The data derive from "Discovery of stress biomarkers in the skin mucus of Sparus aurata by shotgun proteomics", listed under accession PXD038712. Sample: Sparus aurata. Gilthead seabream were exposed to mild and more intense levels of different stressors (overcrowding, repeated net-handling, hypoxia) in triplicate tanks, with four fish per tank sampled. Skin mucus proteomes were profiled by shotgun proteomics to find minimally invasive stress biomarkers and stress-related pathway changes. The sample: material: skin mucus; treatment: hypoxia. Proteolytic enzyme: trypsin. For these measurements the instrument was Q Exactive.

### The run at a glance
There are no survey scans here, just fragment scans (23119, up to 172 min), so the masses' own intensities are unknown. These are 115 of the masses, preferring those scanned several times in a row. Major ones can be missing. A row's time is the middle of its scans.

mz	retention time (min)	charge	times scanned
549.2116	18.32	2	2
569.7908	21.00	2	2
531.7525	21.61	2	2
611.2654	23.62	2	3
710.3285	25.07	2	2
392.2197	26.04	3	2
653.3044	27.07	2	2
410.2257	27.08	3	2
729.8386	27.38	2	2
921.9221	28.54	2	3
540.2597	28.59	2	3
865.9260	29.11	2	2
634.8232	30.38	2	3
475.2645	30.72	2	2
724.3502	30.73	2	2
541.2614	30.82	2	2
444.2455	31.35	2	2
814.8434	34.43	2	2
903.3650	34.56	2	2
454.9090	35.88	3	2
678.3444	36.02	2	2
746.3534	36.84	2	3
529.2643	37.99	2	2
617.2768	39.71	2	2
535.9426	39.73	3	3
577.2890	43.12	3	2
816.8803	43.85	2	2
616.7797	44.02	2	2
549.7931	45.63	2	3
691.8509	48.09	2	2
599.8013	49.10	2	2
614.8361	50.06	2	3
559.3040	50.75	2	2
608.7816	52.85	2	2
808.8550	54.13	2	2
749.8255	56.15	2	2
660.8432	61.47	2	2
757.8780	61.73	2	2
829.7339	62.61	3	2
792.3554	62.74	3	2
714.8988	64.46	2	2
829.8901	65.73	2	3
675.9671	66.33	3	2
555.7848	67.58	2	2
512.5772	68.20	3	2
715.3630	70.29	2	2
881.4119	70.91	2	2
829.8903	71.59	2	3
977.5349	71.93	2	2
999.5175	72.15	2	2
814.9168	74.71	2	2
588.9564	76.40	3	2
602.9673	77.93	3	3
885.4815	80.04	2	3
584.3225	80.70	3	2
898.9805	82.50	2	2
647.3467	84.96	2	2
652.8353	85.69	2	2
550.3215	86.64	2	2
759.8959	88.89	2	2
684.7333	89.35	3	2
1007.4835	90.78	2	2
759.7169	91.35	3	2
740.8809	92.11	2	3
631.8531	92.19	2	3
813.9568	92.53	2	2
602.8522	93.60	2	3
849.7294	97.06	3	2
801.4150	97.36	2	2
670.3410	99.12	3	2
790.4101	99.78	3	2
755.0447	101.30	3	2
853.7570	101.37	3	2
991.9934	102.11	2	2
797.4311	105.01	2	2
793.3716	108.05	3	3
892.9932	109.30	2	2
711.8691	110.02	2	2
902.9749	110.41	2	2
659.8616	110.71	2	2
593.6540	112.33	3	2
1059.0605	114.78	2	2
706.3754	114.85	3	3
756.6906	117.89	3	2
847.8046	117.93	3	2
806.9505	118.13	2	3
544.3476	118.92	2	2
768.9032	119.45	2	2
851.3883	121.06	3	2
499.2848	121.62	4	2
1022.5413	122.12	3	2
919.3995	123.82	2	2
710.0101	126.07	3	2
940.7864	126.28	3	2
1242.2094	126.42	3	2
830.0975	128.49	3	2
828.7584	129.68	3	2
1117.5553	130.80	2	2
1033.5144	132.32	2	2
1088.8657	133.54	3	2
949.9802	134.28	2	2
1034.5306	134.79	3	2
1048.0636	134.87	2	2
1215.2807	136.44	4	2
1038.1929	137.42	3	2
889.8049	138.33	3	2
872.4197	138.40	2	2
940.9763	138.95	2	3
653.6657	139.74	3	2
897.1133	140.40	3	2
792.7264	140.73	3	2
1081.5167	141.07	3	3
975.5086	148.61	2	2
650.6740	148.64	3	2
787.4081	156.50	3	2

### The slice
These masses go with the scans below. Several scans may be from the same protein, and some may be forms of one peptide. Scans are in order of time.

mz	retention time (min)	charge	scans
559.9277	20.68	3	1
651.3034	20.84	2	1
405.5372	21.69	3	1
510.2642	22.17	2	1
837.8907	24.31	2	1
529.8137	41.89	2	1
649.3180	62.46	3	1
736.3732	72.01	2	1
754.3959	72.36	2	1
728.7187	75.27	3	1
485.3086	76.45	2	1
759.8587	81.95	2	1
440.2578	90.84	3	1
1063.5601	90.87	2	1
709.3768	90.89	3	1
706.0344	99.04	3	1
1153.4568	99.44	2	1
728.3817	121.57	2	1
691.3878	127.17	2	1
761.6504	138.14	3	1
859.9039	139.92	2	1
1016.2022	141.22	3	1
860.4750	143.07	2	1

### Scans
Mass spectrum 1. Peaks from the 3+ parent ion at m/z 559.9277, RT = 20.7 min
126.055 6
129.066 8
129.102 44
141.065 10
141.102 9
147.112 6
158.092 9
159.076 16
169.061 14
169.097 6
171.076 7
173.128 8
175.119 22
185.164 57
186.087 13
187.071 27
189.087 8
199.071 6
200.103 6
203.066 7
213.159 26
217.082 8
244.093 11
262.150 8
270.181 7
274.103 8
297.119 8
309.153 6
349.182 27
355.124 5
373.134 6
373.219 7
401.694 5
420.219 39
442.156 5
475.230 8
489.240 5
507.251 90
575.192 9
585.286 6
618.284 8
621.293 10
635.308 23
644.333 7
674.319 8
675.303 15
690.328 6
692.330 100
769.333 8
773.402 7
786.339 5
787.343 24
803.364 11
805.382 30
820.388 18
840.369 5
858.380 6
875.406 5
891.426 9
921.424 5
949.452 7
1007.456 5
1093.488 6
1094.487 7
Potential peptides:
1. LVGEGESDAQGQSASSR, 0.99
From: Prefoldin subunit 2 (PFDN2, A0A671VI89)
Marked peaks: {"y1": 175.119, "y2": 262.150, "y3": 349.182, "y4": 420.219, "y5": 507.251, "y6": 635.308, "y7": 692.330, "y8": 820.388, "y9": 891.426, "y11": 1093.488, "b2": 213.159, "b3": 270.181, "b6": 585.286, "b8": 787.343, "b9": 858.380, "y1-NH3": 158.092, "y5-H2O": 489.240, "y6-NH3": 618.284, "y6-H2O++": 309.153, "y7-H2O": 674.319, "y7-NH3": 675.303, "y8-NH3": 803.364, "y8-H2O++": 401.694, "b8-H2O": 769.333, "b9-H2O": 840.369, "a2": 185.164, "int. SA-H2O": 141.065, "int. SA": 159.076, "int. GE-H2O": 169.061, "int. QG": 186.087, "int. GE": 187.071, "int. ES-CO": 189.087, "int. ES-H2O": 199.071, "int. AQ": 200.103, "int. SD": 203.066, "int. ES": 217.082, "int. GEG": 244.093, "int. GES": 274.103, "int. GEGE": 373.134, "y11 iso1": 1094.487}

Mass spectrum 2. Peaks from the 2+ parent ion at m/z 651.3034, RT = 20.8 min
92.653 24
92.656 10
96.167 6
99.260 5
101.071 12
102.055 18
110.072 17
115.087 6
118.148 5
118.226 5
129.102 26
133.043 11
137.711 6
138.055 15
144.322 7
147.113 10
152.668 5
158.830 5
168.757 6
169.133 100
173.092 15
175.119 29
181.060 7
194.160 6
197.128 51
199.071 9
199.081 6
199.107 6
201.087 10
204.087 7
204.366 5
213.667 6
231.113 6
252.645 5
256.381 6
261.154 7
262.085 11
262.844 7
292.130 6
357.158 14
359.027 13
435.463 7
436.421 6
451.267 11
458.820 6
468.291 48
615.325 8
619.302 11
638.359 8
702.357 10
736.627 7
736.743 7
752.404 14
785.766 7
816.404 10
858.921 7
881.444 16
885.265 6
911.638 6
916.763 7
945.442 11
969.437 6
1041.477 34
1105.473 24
Potential peptides:
1. PVC(cam)ENSM(ox)PPVR, 0.99
From: Mucin-2-like (A0A671WQB2)
Marked peaks: {"y1": 175.119, "y4": 468.291, "y5": 615.325, "y6": 702.357, "y7": 816.404, "y8": 945.442, "y9": 1105.473, "b2": 197.128, "b3": 357.158, "y4-NH3": 451.267, "y6-CH4SO": 638.359, "y7-CH4SO": 752.404, "y8-CH4SO": 881.444, "y9-CH4SO": 1041.477, "a2": 169.133, "parent-CH4SO++": 619.302, "imm. E": 102.055, "imm. C(cam)": 133.043}

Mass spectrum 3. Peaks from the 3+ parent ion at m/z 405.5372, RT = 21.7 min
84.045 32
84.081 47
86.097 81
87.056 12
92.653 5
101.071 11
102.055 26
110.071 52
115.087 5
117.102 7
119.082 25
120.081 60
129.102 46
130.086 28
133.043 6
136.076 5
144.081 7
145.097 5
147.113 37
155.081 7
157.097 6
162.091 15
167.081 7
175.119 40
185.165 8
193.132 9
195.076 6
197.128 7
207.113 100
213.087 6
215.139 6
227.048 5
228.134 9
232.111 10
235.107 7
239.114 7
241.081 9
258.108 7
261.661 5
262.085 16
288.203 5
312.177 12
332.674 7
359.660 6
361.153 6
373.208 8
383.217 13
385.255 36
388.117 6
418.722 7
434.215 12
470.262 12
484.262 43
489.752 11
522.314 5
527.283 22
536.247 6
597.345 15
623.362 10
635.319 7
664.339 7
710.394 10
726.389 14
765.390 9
Potential peptides:
1. TC(cam)VQEITAHR, 0.99
From: Striatin-3 (STRN3, A0A671UCZ8)
Marked peaks: {"y1": 175.119, "y2": 312.177, "y3": 383.217, "y4": 484.262, "y5": 597.345, "y6": 726.389, "b2": 262.085, "b3": 361.153, "y7-H2O++": 418.722, "int. VQEI": 470.262, "imm. E-H2O": 84.045, "imm. L/I": 86.097, "imm. Q": 101.071, "imm. E": 102.055, "imm. H": 110.071, "imm. C(cam)": 133.043}

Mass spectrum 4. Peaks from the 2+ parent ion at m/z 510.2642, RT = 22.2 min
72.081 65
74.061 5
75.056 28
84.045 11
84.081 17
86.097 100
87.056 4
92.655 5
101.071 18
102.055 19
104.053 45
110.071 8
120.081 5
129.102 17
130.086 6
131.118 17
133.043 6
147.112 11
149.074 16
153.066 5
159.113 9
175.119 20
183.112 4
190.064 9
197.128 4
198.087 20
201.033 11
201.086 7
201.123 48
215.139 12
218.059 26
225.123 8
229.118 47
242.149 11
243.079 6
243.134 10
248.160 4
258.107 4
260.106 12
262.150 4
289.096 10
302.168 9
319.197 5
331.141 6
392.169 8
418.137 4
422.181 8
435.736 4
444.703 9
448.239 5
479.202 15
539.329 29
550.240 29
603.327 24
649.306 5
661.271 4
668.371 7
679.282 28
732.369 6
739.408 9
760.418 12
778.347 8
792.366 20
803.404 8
Potential peptides:
1. MQAIQEATK, 0.80
From: Plectin (pleca, A0A671YRC3), if the peptide is right
Marked peaks: {"y1": 147.112, "y2": 248.160, "y3": 319.197, "y4": 448.239, "y7": 760.418, "b2": 260.106, "b3": 331.141, "y1-H2O": 129.102, "y1-NH3": 130.086, "y3-NH3": 302.168, "y8-H2O++": 435.736, "b2-NH3": 243.079, "imm. T": 74.061, "imm. E-H2O": 84.045, "imm. K-NH3": 84.081, "imm. L/I": 86.097, "imm. Q": 101.071, "imm. E": 102.055, "imm. M": 104.053}

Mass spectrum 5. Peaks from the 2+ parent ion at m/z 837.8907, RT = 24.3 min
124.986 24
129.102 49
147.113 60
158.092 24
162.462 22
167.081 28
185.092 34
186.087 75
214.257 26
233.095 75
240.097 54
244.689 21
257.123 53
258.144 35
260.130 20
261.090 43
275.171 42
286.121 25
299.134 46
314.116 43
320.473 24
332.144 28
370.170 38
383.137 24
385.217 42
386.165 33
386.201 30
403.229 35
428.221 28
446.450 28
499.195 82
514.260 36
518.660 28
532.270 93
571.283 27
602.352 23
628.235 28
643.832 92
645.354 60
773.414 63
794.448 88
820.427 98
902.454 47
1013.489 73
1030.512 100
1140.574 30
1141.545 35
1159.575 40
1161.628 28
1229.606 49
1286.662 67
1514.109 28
Potential peptides:
1. EMANAQQEQIEQQK, 0.99
From: Plectin (pleca, A0A671YRC3)
Marked peaks: {"y1": 147.113, "y2": 275.171, "y3": 403.229, "y4": 532.270, "y5": 645.354, "y6": 773.414, "y7": 902.454, "y8": 1030.512, "y10": 1229.606, "b2": 261.090, "y1-H2O": 129.102, "y2-NH3": 258.144, "y3-H2O": 385.217, "y3-NH3": 386.201, "y4-H2O": 514.260, "y8-NH3": 1013.489, "y9-NH3": 1141.545, "b3-H2O": 314.116, "b5-H2O": 499.195, "b6-NH3": 628.235, "a2": 233.095, "int. AN-CO": 158.092, "int. AN": 186.087, "int. QQ": 257.123, "int. QQE": 386.165}

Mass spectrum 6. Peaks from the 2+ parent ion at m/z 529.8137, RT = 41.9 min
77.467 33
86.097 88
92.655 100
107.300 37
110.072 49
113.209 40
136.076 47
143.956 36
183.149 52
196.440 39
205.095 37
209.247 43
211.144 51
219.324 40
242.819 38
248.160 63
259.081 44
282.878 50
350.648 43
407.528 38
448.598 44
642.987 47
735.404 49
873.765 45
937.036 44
Potential peptides:
1. LPLTGTTVTR, 0.60
From: Rac/Cdc42 guanine nucleotide exchange factor 6 (ARHGEF6, A0A671V1Y2), if the peptide is right
Marked peaks: {"y7": 735.404, "b2": 211.144, "a2": 183.149, "imm. L/I": 86.097}

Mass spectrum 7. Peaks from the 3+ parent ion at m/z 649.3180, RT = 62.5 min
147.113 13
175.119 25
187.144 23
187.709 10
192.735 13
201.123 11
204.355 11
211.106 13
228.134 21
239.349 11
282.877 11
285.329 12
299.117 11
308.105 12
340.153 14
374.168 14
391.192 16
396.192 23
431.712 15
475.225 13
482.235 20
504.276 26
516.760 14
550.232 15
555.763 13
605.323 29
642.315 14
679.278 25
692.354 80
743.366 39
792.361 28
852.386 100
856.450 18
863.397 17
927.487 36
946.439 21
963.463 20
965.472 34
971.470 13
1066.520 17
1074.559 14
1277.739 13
Potential peptides:
1. QNTSHQLATLC(cam)STLSER, 0.99
From: Oxysterol-binding protein (LOC115575913, A0A671TYZ2)
Marked peaks: {"y1": 175.119, "y3": 391.192, "y4": 504.276, "y5": 605.323, "y6": 692.354, "y7": 852.386, "y8": 965.472, "y9": 1066.520, "y3-NH3": 374.168, "b5-H2O": 550.232, "b6-NH3": 679.278, "b7-NH3": 792.361, "b7-H2O++": 396.192, "b8-NH3": 863.397, "b8-H2O++": 431.712, "b9-H2O": 963.463, "b9-H2O++": 482.235, "int. LS": 201.123}

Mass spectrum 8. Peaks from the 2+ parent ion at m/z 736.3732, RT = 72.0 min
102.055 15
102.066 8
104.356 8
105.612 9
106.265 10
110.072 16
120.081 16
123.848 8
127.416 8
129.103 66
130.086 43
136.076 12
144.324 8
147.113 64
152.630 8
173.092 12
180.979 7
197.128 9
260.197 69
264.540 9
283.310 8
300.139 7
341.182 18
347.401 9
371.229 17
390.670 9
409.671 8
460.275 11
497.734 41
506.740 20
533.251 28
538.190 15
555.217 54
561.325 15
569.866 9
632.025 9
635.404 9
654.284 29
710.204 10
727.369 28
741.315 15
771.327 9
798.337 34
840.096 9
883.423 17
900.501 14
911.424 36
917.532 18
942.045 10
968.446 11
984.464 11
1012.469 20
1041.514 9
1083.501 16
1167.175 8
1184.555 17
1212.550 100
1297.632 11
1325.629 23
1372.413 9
Potential peptides:
1. RN(-nh3)GEDVSGLTAELK, 0.70
From: Glutathione S-transferase omega (GSTO1, A0A671WJM6), if the peptide is right
Marked peaks: {"y1": 147.113, "y2": 260.197, "y4": 460.275, "y5": 561.325, "y9": 917.532, "b5": 555.217, "b6": 654.284, "b7": 741.315, "b8": 798.337, "b9": 911.424, "b10": 1012.469, "b10++": 506.740, "b11": 1083.501, "b12": 1212.550, "b13": 1325.629, "y1-H2O": 129.103, "y1-NH3": 130.086, "y3-H2O": 371.229, "y9-NH3": 900.501, "y13-H2O": 1297.632, "b5-NH3": 538.190, "b8-H2O++": 390.670, "b10-H2O++": 497.734, "b11-H2O++": 533.251, "a9": 883.423, "a12": 1184.555, "parent-H2O++": 727.369, "int. TA": 173.092, "imm. E": 102.055}

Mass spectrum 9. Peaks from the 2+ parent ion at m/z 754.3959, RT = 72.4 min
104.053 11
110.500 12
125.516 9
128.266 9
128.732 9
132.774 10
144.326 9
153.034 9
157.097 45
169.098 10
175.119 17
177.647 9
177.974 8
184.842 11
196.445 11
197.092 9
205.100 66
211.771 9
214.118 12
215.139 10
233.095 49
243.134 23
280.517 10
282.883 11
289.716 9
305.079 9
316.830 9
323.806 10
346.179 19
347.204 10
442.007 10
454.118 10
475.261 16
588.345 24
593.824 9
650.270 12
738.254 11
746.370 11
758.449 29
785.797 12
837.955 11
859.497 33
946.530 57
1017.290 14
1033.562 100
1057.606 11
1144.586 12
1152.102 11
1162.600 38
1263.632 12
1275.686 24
Potential peptides:
1. TMLESSTGLIQTAR, 0.99
From: Talin 1 (TLN1, A0A671YKN7)
Marked peaks: {"y1": 175.119, "y3": 347.204, "y4": 475.261, "y5": 588.345, "y7": 758.449, "y8": 859.497, "y9": 946.530, "y10": 1033.562, "y11": 1162.600, "y12": 1275.686, "b2": 233.095, "b3": 346.179, "y11-H2O": 1144.586, "a2": 205.100, "int. LE-CO": 215.139, "int. LE": 243.134, "imm. M": 104.053}

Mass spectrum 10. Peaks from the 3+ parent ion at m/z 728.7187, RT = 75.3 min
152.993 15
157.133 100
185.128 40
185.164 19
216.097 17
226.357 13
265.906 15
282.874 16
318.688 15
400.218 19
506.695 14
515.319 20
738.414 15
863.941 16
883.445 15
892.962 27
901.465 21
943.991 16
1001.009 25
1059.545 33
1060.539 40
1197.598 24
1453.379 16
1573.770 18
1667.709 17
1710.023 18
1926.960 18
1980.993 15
Potential peptides:
1. AINTLVTQFHSASANNGPTLK, 0.90
From: S100/CaBP-9k-type calcium binding subdomain domain-containing protein (s100v2, A0A671UBC5)
Marked peaks: {"y5": 515.319, "y9": 901.465, "y11": 1059.545, "y17++": 892.962, "b2": 185.128, "b4": 400.218, "b17++": 863.941, "a2": 157.133, "int. NT": 216.097, "y11 iso1": 1060.539}

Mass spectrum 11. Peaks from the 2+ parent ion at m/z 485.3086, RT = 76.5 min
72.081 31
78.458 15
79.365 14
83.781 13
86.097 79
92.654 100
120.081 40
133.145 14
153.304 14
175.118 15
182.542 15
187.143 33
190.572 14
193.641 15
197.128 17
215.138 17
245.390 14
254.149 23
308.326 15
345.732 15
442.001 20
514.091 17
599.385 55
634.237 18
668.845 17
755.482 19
Potential peptides:
1. LTGVPTLLR, 0.90
From: Thioredoxin domain-containing protein 17 (TXNDC17, A0A671TLT8)
Marked peaks: {"y1": 175.118, "y5": 599.385, "y7": 755.482, "b2": 215.138, "b2-H2O": 197.128, "b3-H2O": 254.149, "a2": 187.143, "imm. V": 72.081, "imm. L/I": 86.097}

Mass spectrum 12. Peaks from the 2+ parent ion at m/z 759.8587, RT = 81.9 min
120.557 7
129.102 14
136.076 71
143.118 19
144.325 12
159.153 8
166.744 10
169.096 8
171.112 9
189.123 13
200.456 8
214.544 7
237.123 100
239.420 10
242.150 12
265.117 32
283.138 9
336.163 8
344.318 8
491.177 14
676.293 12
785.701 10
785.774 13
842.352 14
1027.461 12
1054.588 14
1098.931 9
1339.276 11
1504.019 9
Potential peptides:
1. TYINGKPDYDYGL, 0.90
From: Glutathione S-transferase omega (GSTO1, A0A671WJM6)
Marked peaks: {"y2": 189.123, "y7": 842.352, "y9": 1027.461, "b2": 265.117, "y2-H2O": 171.112, "a2": 237.123, "int. PDYD": 491.177, "imm. Y": 136.076}

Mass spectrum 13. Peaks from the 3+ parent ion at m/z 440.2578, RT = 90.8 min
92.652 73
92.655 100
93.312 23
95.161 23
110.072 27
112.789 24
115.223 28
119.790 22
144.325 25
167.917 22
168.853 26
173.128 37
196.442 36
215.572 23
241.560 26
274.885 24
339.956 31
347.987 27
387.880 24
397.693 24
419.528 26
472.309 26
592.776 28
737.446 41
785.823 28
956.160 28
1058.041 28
Potential peptides:
1. GKVPVTYLELLS, 0.55
From: Endophilin-B1 (SH3GLB2, A0A671UE04), if the peptide is right
Marked peaks: nothing assigned

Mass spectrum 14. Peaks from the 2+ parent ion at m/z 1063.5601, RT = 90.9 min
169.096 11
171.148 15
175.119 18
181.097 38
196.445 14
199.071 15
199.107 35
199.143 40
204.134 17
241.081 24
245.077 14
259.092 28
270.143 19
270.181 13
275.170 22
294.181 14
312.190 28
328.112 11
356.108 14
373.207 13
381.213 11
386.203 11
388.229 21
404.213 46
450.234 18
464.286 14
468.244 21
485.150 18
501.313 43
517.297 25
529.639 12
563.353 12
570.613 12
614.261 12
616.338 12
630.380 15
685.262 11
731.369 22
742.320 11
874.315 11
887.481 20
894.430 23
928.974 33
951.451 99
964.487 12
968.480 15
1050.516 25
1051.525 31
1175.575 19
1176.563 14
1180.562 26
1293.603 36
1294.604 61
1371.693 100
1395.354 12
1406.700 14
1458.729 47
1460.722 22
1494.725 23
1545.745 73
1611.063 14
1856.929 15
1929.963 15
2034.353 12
Potential peptides:
1. VVAPTISSPVC(cam)QEQLIEAGK, 0.99
From: Talin 1 (TLN1, A0A671YKN7)
Marked peaks: {"y2": 204.134, "y3": 275.170, "y4": 404.213, "y5": 517.297, "y6": 630.380, "y8": 887.481, "y10": 1175.575, "y12": 1371.693, "y13": 1458.729, "y14": 1545.745, "y17": 1856.929, "y17++": 928.974, "y18++": 964.487, "b2": 199.143, "b3": 270.181, "y4-H2O": 386.203, "b6-H2O": 563.353, "a2": 171.148, "int. APT": 270.143, "int. PTI-H2O": 294.181, "int. PTI": 312.190, "int. PVC(cam)QE": 614.261, "int. PVC(cam)QEQ": 742.320}

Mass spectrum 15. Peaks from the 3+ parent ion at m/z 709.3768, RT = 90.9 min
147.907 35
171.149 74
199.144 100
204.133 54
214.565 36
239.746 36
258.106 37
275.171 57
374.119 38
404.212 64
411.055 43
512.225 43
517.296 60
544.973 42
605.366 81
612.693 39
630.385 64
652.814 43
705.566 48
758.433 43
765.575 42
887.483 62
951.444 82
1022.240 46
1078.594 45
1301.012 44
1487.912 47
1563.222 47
Same neutral mass as scan 14, at another charge and at about the same time. Shared peaks include that scan's b2, y2, y3, y4, y5, y6 and y8.
Potential peptides:
1. VVAPTISSPVC(cam)QEQLIEAGK, 0.90
From: Talin 1 (TLN1, A0A671YKN7)
Marked peaks: {"y2": 204.133, "y3": 275.171, "y4": 404.212, "y5": 517.296, "y6": 630.385, "y7": 758.433, "y8": 887.483, "b2": 199.144, "a2": 171.149, "int. EAG": 258.106}

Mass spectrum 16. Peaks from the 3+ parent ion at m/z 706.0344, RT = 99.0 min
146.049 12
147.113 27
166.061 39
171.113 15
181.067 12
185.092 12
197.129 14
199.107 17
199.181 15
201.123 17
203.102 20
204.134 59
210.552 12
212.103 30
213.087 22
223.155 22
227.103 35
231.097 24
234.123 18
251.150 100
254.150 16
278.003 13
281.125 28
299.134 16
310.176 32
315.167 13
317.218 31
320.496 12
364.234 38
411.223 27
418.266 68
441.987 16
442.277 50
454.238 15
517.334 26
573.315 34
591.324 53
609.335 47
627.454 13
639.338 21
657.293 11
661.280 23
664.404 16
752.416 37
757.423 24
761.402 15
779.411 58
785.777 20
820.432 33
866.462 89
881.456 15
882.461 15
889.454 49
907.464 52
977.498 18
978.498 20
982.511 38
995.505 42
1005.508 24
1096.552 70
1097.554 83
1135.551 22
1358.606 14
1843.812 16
Potential peptides:
1. LHLGSTPNSLTESDFVTLGK, 0.99
From: vesicle-fusing ATPase (VPS4B, A0A671YY05)
Marked peaks: {"y1": 147.113, "y2": 204.134, "y3": 317.218, "y4": 418.266, "y5": 517.334, "y6": 664.404, "y8": 866.462, "y9": 995.505, "y10": 1096.552, "b2": 251.150, "b3": 364.234, "b6": 609.335, "b8": 820.432, "b9": 907.464, "b9++": 454.238, "y4-NH3++": 201.123, "y9-H2O": 977.498, "b6-H2O": 591.324, "b9-H2O": 889.454, "a2": 223.155, "int. LG": 171.113, "int. TP": 199.107, "int. TE-CO": 203.102, "int. PN": 212.103, "int. TE-H2O": 213.087, "int. TE": 231.097, "int. PNS-H2O": 281.125, "int. PNS": 299.134, "int. NSL": 315.167, "y9-H2O iso1": 978.498, "y10 iso1": 1097.554}

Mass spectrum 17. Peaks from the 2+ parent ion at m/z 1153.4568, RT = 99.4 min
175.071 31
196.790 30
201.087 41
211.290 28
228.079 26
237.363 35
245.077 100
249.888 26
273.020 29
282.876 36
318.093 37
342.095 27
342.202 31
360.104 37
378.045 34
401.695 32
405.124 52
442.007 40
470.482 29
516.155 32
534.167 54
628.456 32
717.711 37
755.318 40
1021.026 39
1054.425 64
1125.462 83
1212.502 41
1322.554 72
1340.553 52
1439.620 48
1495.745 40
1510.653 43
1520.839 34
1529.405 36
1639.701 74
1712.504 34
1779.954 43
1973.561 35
Potential peptides:
1. FSAFDYADHASQVAESSDDED, 0.90
From: RNA helicase (IFIH1, A0A671Y2L6)
Marked peaks: {"b9": 1054.425, "b10": 1125.462, "b11": 1212.502, "b12": 1340.553, "b13": 1439.620, "b14": 1510.653, "b15": 1639.701, "y2-H2O": 245.077, "y3-H2O": 360.104, "int. SDD": 318.093, "int. SSDD": 405.124}

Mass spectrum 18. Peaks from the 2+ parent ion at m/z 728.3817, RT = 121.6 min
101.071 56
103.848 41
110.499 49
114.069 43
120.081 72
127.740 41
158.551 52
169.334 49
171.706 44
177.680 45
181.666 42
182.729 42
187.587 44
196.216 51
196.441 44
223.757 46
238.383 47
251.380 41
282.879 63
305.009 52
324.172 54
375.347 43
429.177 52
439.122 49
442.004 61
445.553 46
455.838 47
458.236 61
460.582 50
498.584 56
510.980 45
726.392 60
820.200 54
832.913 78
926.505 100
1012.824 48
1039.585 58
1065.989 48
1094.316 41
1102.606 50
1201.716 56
Potential peptides:
1. SSQNLSIFLGSFR, 0.90
From: Diaphanous related formin 1 (DIAPH1, A0A671UCZ0)
Marked peaks: {"y6": 726.392, "y8": 926.505, "y9": 1039.585, "imm. Q": 101.071, "imm. F": 120.081}

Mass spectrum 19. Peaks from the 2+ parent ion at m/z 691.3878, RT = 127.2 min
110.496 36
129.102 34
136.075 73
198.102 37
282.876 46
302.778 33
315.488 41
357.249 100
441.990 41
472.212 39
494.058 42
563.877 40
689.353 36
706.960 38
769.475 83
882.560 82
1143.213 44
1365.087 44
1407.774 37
Potential peptides:
1. DNNGVIGLLEPLK, 0.90
From: Regulator of chromosome condensation 1 (RCC1, A0A671W5U6)
Marked peaks: {"y3": 357.249, "y7": 769.475, "y8": 882.560, "y1-H2O": 129.102}

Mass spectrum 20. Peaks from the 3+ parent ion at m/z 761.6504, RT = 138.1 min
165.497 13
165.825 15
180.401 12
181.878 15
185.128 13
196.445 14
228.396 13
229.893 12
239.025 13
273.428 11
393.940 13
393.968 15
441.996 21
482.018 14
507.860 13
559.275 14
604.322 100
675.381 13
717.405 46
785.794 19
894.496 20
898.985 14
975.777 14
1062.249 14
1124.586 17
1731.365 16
Potential peptides:
1. LADLYGTKDC(cam)SIHDGDDGEDS, 0.30
From: Cadherin 11, type 2, OB-cadherin (osteoblast) (CDH11, A0A671UV84), if the peptide is right
Marked peaks: {"b2": 185.128}

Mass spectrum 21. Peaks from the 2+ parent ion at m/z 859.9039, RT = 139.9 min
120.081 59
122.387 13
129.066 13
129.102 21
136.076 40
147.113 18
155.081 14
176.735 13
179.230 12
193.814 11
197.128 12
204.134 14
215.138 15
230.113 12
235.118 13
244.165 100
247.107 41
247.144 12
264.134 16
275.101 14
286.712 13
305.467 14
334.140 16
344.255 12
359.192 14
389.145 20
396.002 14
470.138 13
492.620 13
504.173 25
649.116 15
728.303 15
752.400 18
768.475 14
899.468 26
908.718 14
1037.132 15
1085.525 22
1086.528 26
Potential peptides:
1. QYNDLGEFFVFDPK, 0.90
From: Diaphanous related formin 1 (DIAPH1, A0A671UCZ0)
Marked peaks: {"y1": 147.113, "y2": 244.165, "y3": 359.192, "y6": 752.400, "y7": 899.468, "y9": 1085.525, "y1-H2O": 129.102, "b2-NH3": 275.101, "b3-NH3": 389.145, "b4-NH3": 504.173, "a2": 264.134, "int. FV": 247.144, "int. GEF": 334.140, "imm. F": 120.081, "imm. Y": 136.076, "y9 iso1": 1086.528}

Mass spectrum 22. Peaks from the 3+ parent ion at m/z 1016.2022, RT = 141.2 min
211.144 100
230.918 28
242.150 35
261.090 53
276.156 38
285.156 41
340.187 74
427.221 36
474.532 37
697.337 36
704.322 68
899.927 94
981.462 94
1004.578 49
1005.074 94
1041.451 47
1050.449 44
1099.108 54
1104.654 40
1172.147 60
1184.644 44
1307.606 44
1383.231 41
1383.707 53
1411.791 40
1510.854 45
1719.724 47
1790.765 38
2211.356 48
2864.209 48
Potential peptides:
1. PIESNYFGMPLSTVVSPERPIPVFIEK, 0.90
From: Rho GTPase-activating protein 35 (ARHGAP35, A0A671W3B9)
Marked peaks: {"y2": 276.156, "y12": 1411.791, "y13": 1510.854, "y18++": 1004.578, "y21++": 1172.147, "b2": 211.144, "b3": 340.187, "b4": 427.221, "b6": 704.322, "y18++ iso1": 1005.074}

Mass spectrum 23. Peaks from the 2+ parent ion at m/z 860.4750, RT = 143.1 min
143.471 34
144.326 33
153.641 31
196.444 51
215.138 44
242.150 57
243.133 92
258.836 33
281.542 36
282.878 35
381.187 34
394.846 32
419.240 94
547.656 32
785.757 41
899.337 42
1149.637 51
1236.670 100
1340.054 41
Potential peptides:
1. ELIQSAAINFLTPFR, 0.90
From: Endophilin-B1 (SH3GLB1, A0A671UJG0)
Marked peaks: {"y3": 419.240, "y10": 1149.637, "y11": 1236.670, "b2": 243.133, "a2": 215.138, "int. IQ": 242.150}

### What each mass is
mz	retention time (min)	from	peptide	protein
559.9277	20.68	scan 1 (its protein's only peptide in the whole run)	LVGEGESDAQGQSASSR	PFDN2 (rests on one peptide)
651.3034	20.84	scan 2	PVC(cam)ENSM(ox)PPVR	Mucin-2-like (A0A671WQB2)
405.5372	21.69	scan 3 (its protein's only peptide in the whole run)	TC(cam)VQEITAHR	STRN3 (rests on one peptide)
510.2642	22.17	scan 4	MQAIQEATK (uncertain)	pleca, if the peptide is right
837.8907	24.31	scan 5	EMANAQQEQIEQQK	pleca
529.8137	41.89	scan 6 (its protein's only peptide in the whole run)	LPLTGTTVTR (uncertain)	ARHGEF6, if the peptide is right (rests on one peptide)
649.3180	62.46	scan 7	QNTSHQLATLC(cam)STLSER	Oxysterol-binding protein (A0A671TYZ2)
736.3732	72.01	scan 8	RN(-nh3)GEDVSGLTAELK (uncertain)	GSTO1, if the peptide is right
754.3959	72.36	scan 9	TMLESSTGLIQTAR	TLN1
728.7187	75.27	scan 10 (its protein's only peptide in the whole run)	AINTLVTQFHSASANNGPTLK	s100v2 (rests on one peptide)
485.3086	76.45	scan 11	LTGVPTLLR	TXNDC17
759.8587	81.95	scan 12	TYINGKPDYDYGL	GSTO1
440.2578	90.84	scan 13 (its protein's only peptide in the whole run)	GKVPVTYLELLS (uncertain)	SH3GLB2, if the peptide is right (rests on one peptide)
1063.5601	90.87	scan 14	VVAPTISSPVC(cam)QEQLIEAGK	TLN1
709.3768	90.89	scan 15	VVAPTISSPVC(cam)QEQLIEAGK	TLN1
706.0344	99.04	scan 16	LHLGSTPNSLTESDFVTLGK	VPS4B
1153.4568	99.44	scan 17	FSAFDYADHASQVAESSDDED	IFIH1
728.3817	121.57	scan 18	SSQNLSIFLGSFR	DIAPH1
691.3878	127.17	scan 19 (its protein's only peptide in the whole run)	DNNGVIGLLEPLK	RCC1 (rests on one peptide)
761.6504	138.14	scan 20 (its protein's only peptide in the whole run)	LADLYGTKDC(cam)SIHDGDDGEDS (only a guess)	CDH11, if the peptide is right (rests on one peptide)
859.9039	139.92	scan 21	QYNDLGEFFVFDPK	DIAPH1
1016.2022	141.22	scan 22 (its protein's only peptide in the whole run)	PIESNYFGMPLSTVVSPERPIPVFIEK	ARHGAP35 (rests on one peptide)
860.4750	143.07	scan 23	ELIQSAAINFLTPFR	SH3GLB1

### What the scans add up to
- Scans 9, 14 and 15: 2 peptides of Talin 1 (TLN1, A0A671YKN7). These scans cover residues 722-741 and 1604-1617 of its 2514 residues.
- Scans 18 and 21: 2 peptides of Diaphanous related formin 1 (DIAPH1, A0A671UCZ0). These scans cover residues 754-766 and 1010-1023 of its 1177 residues.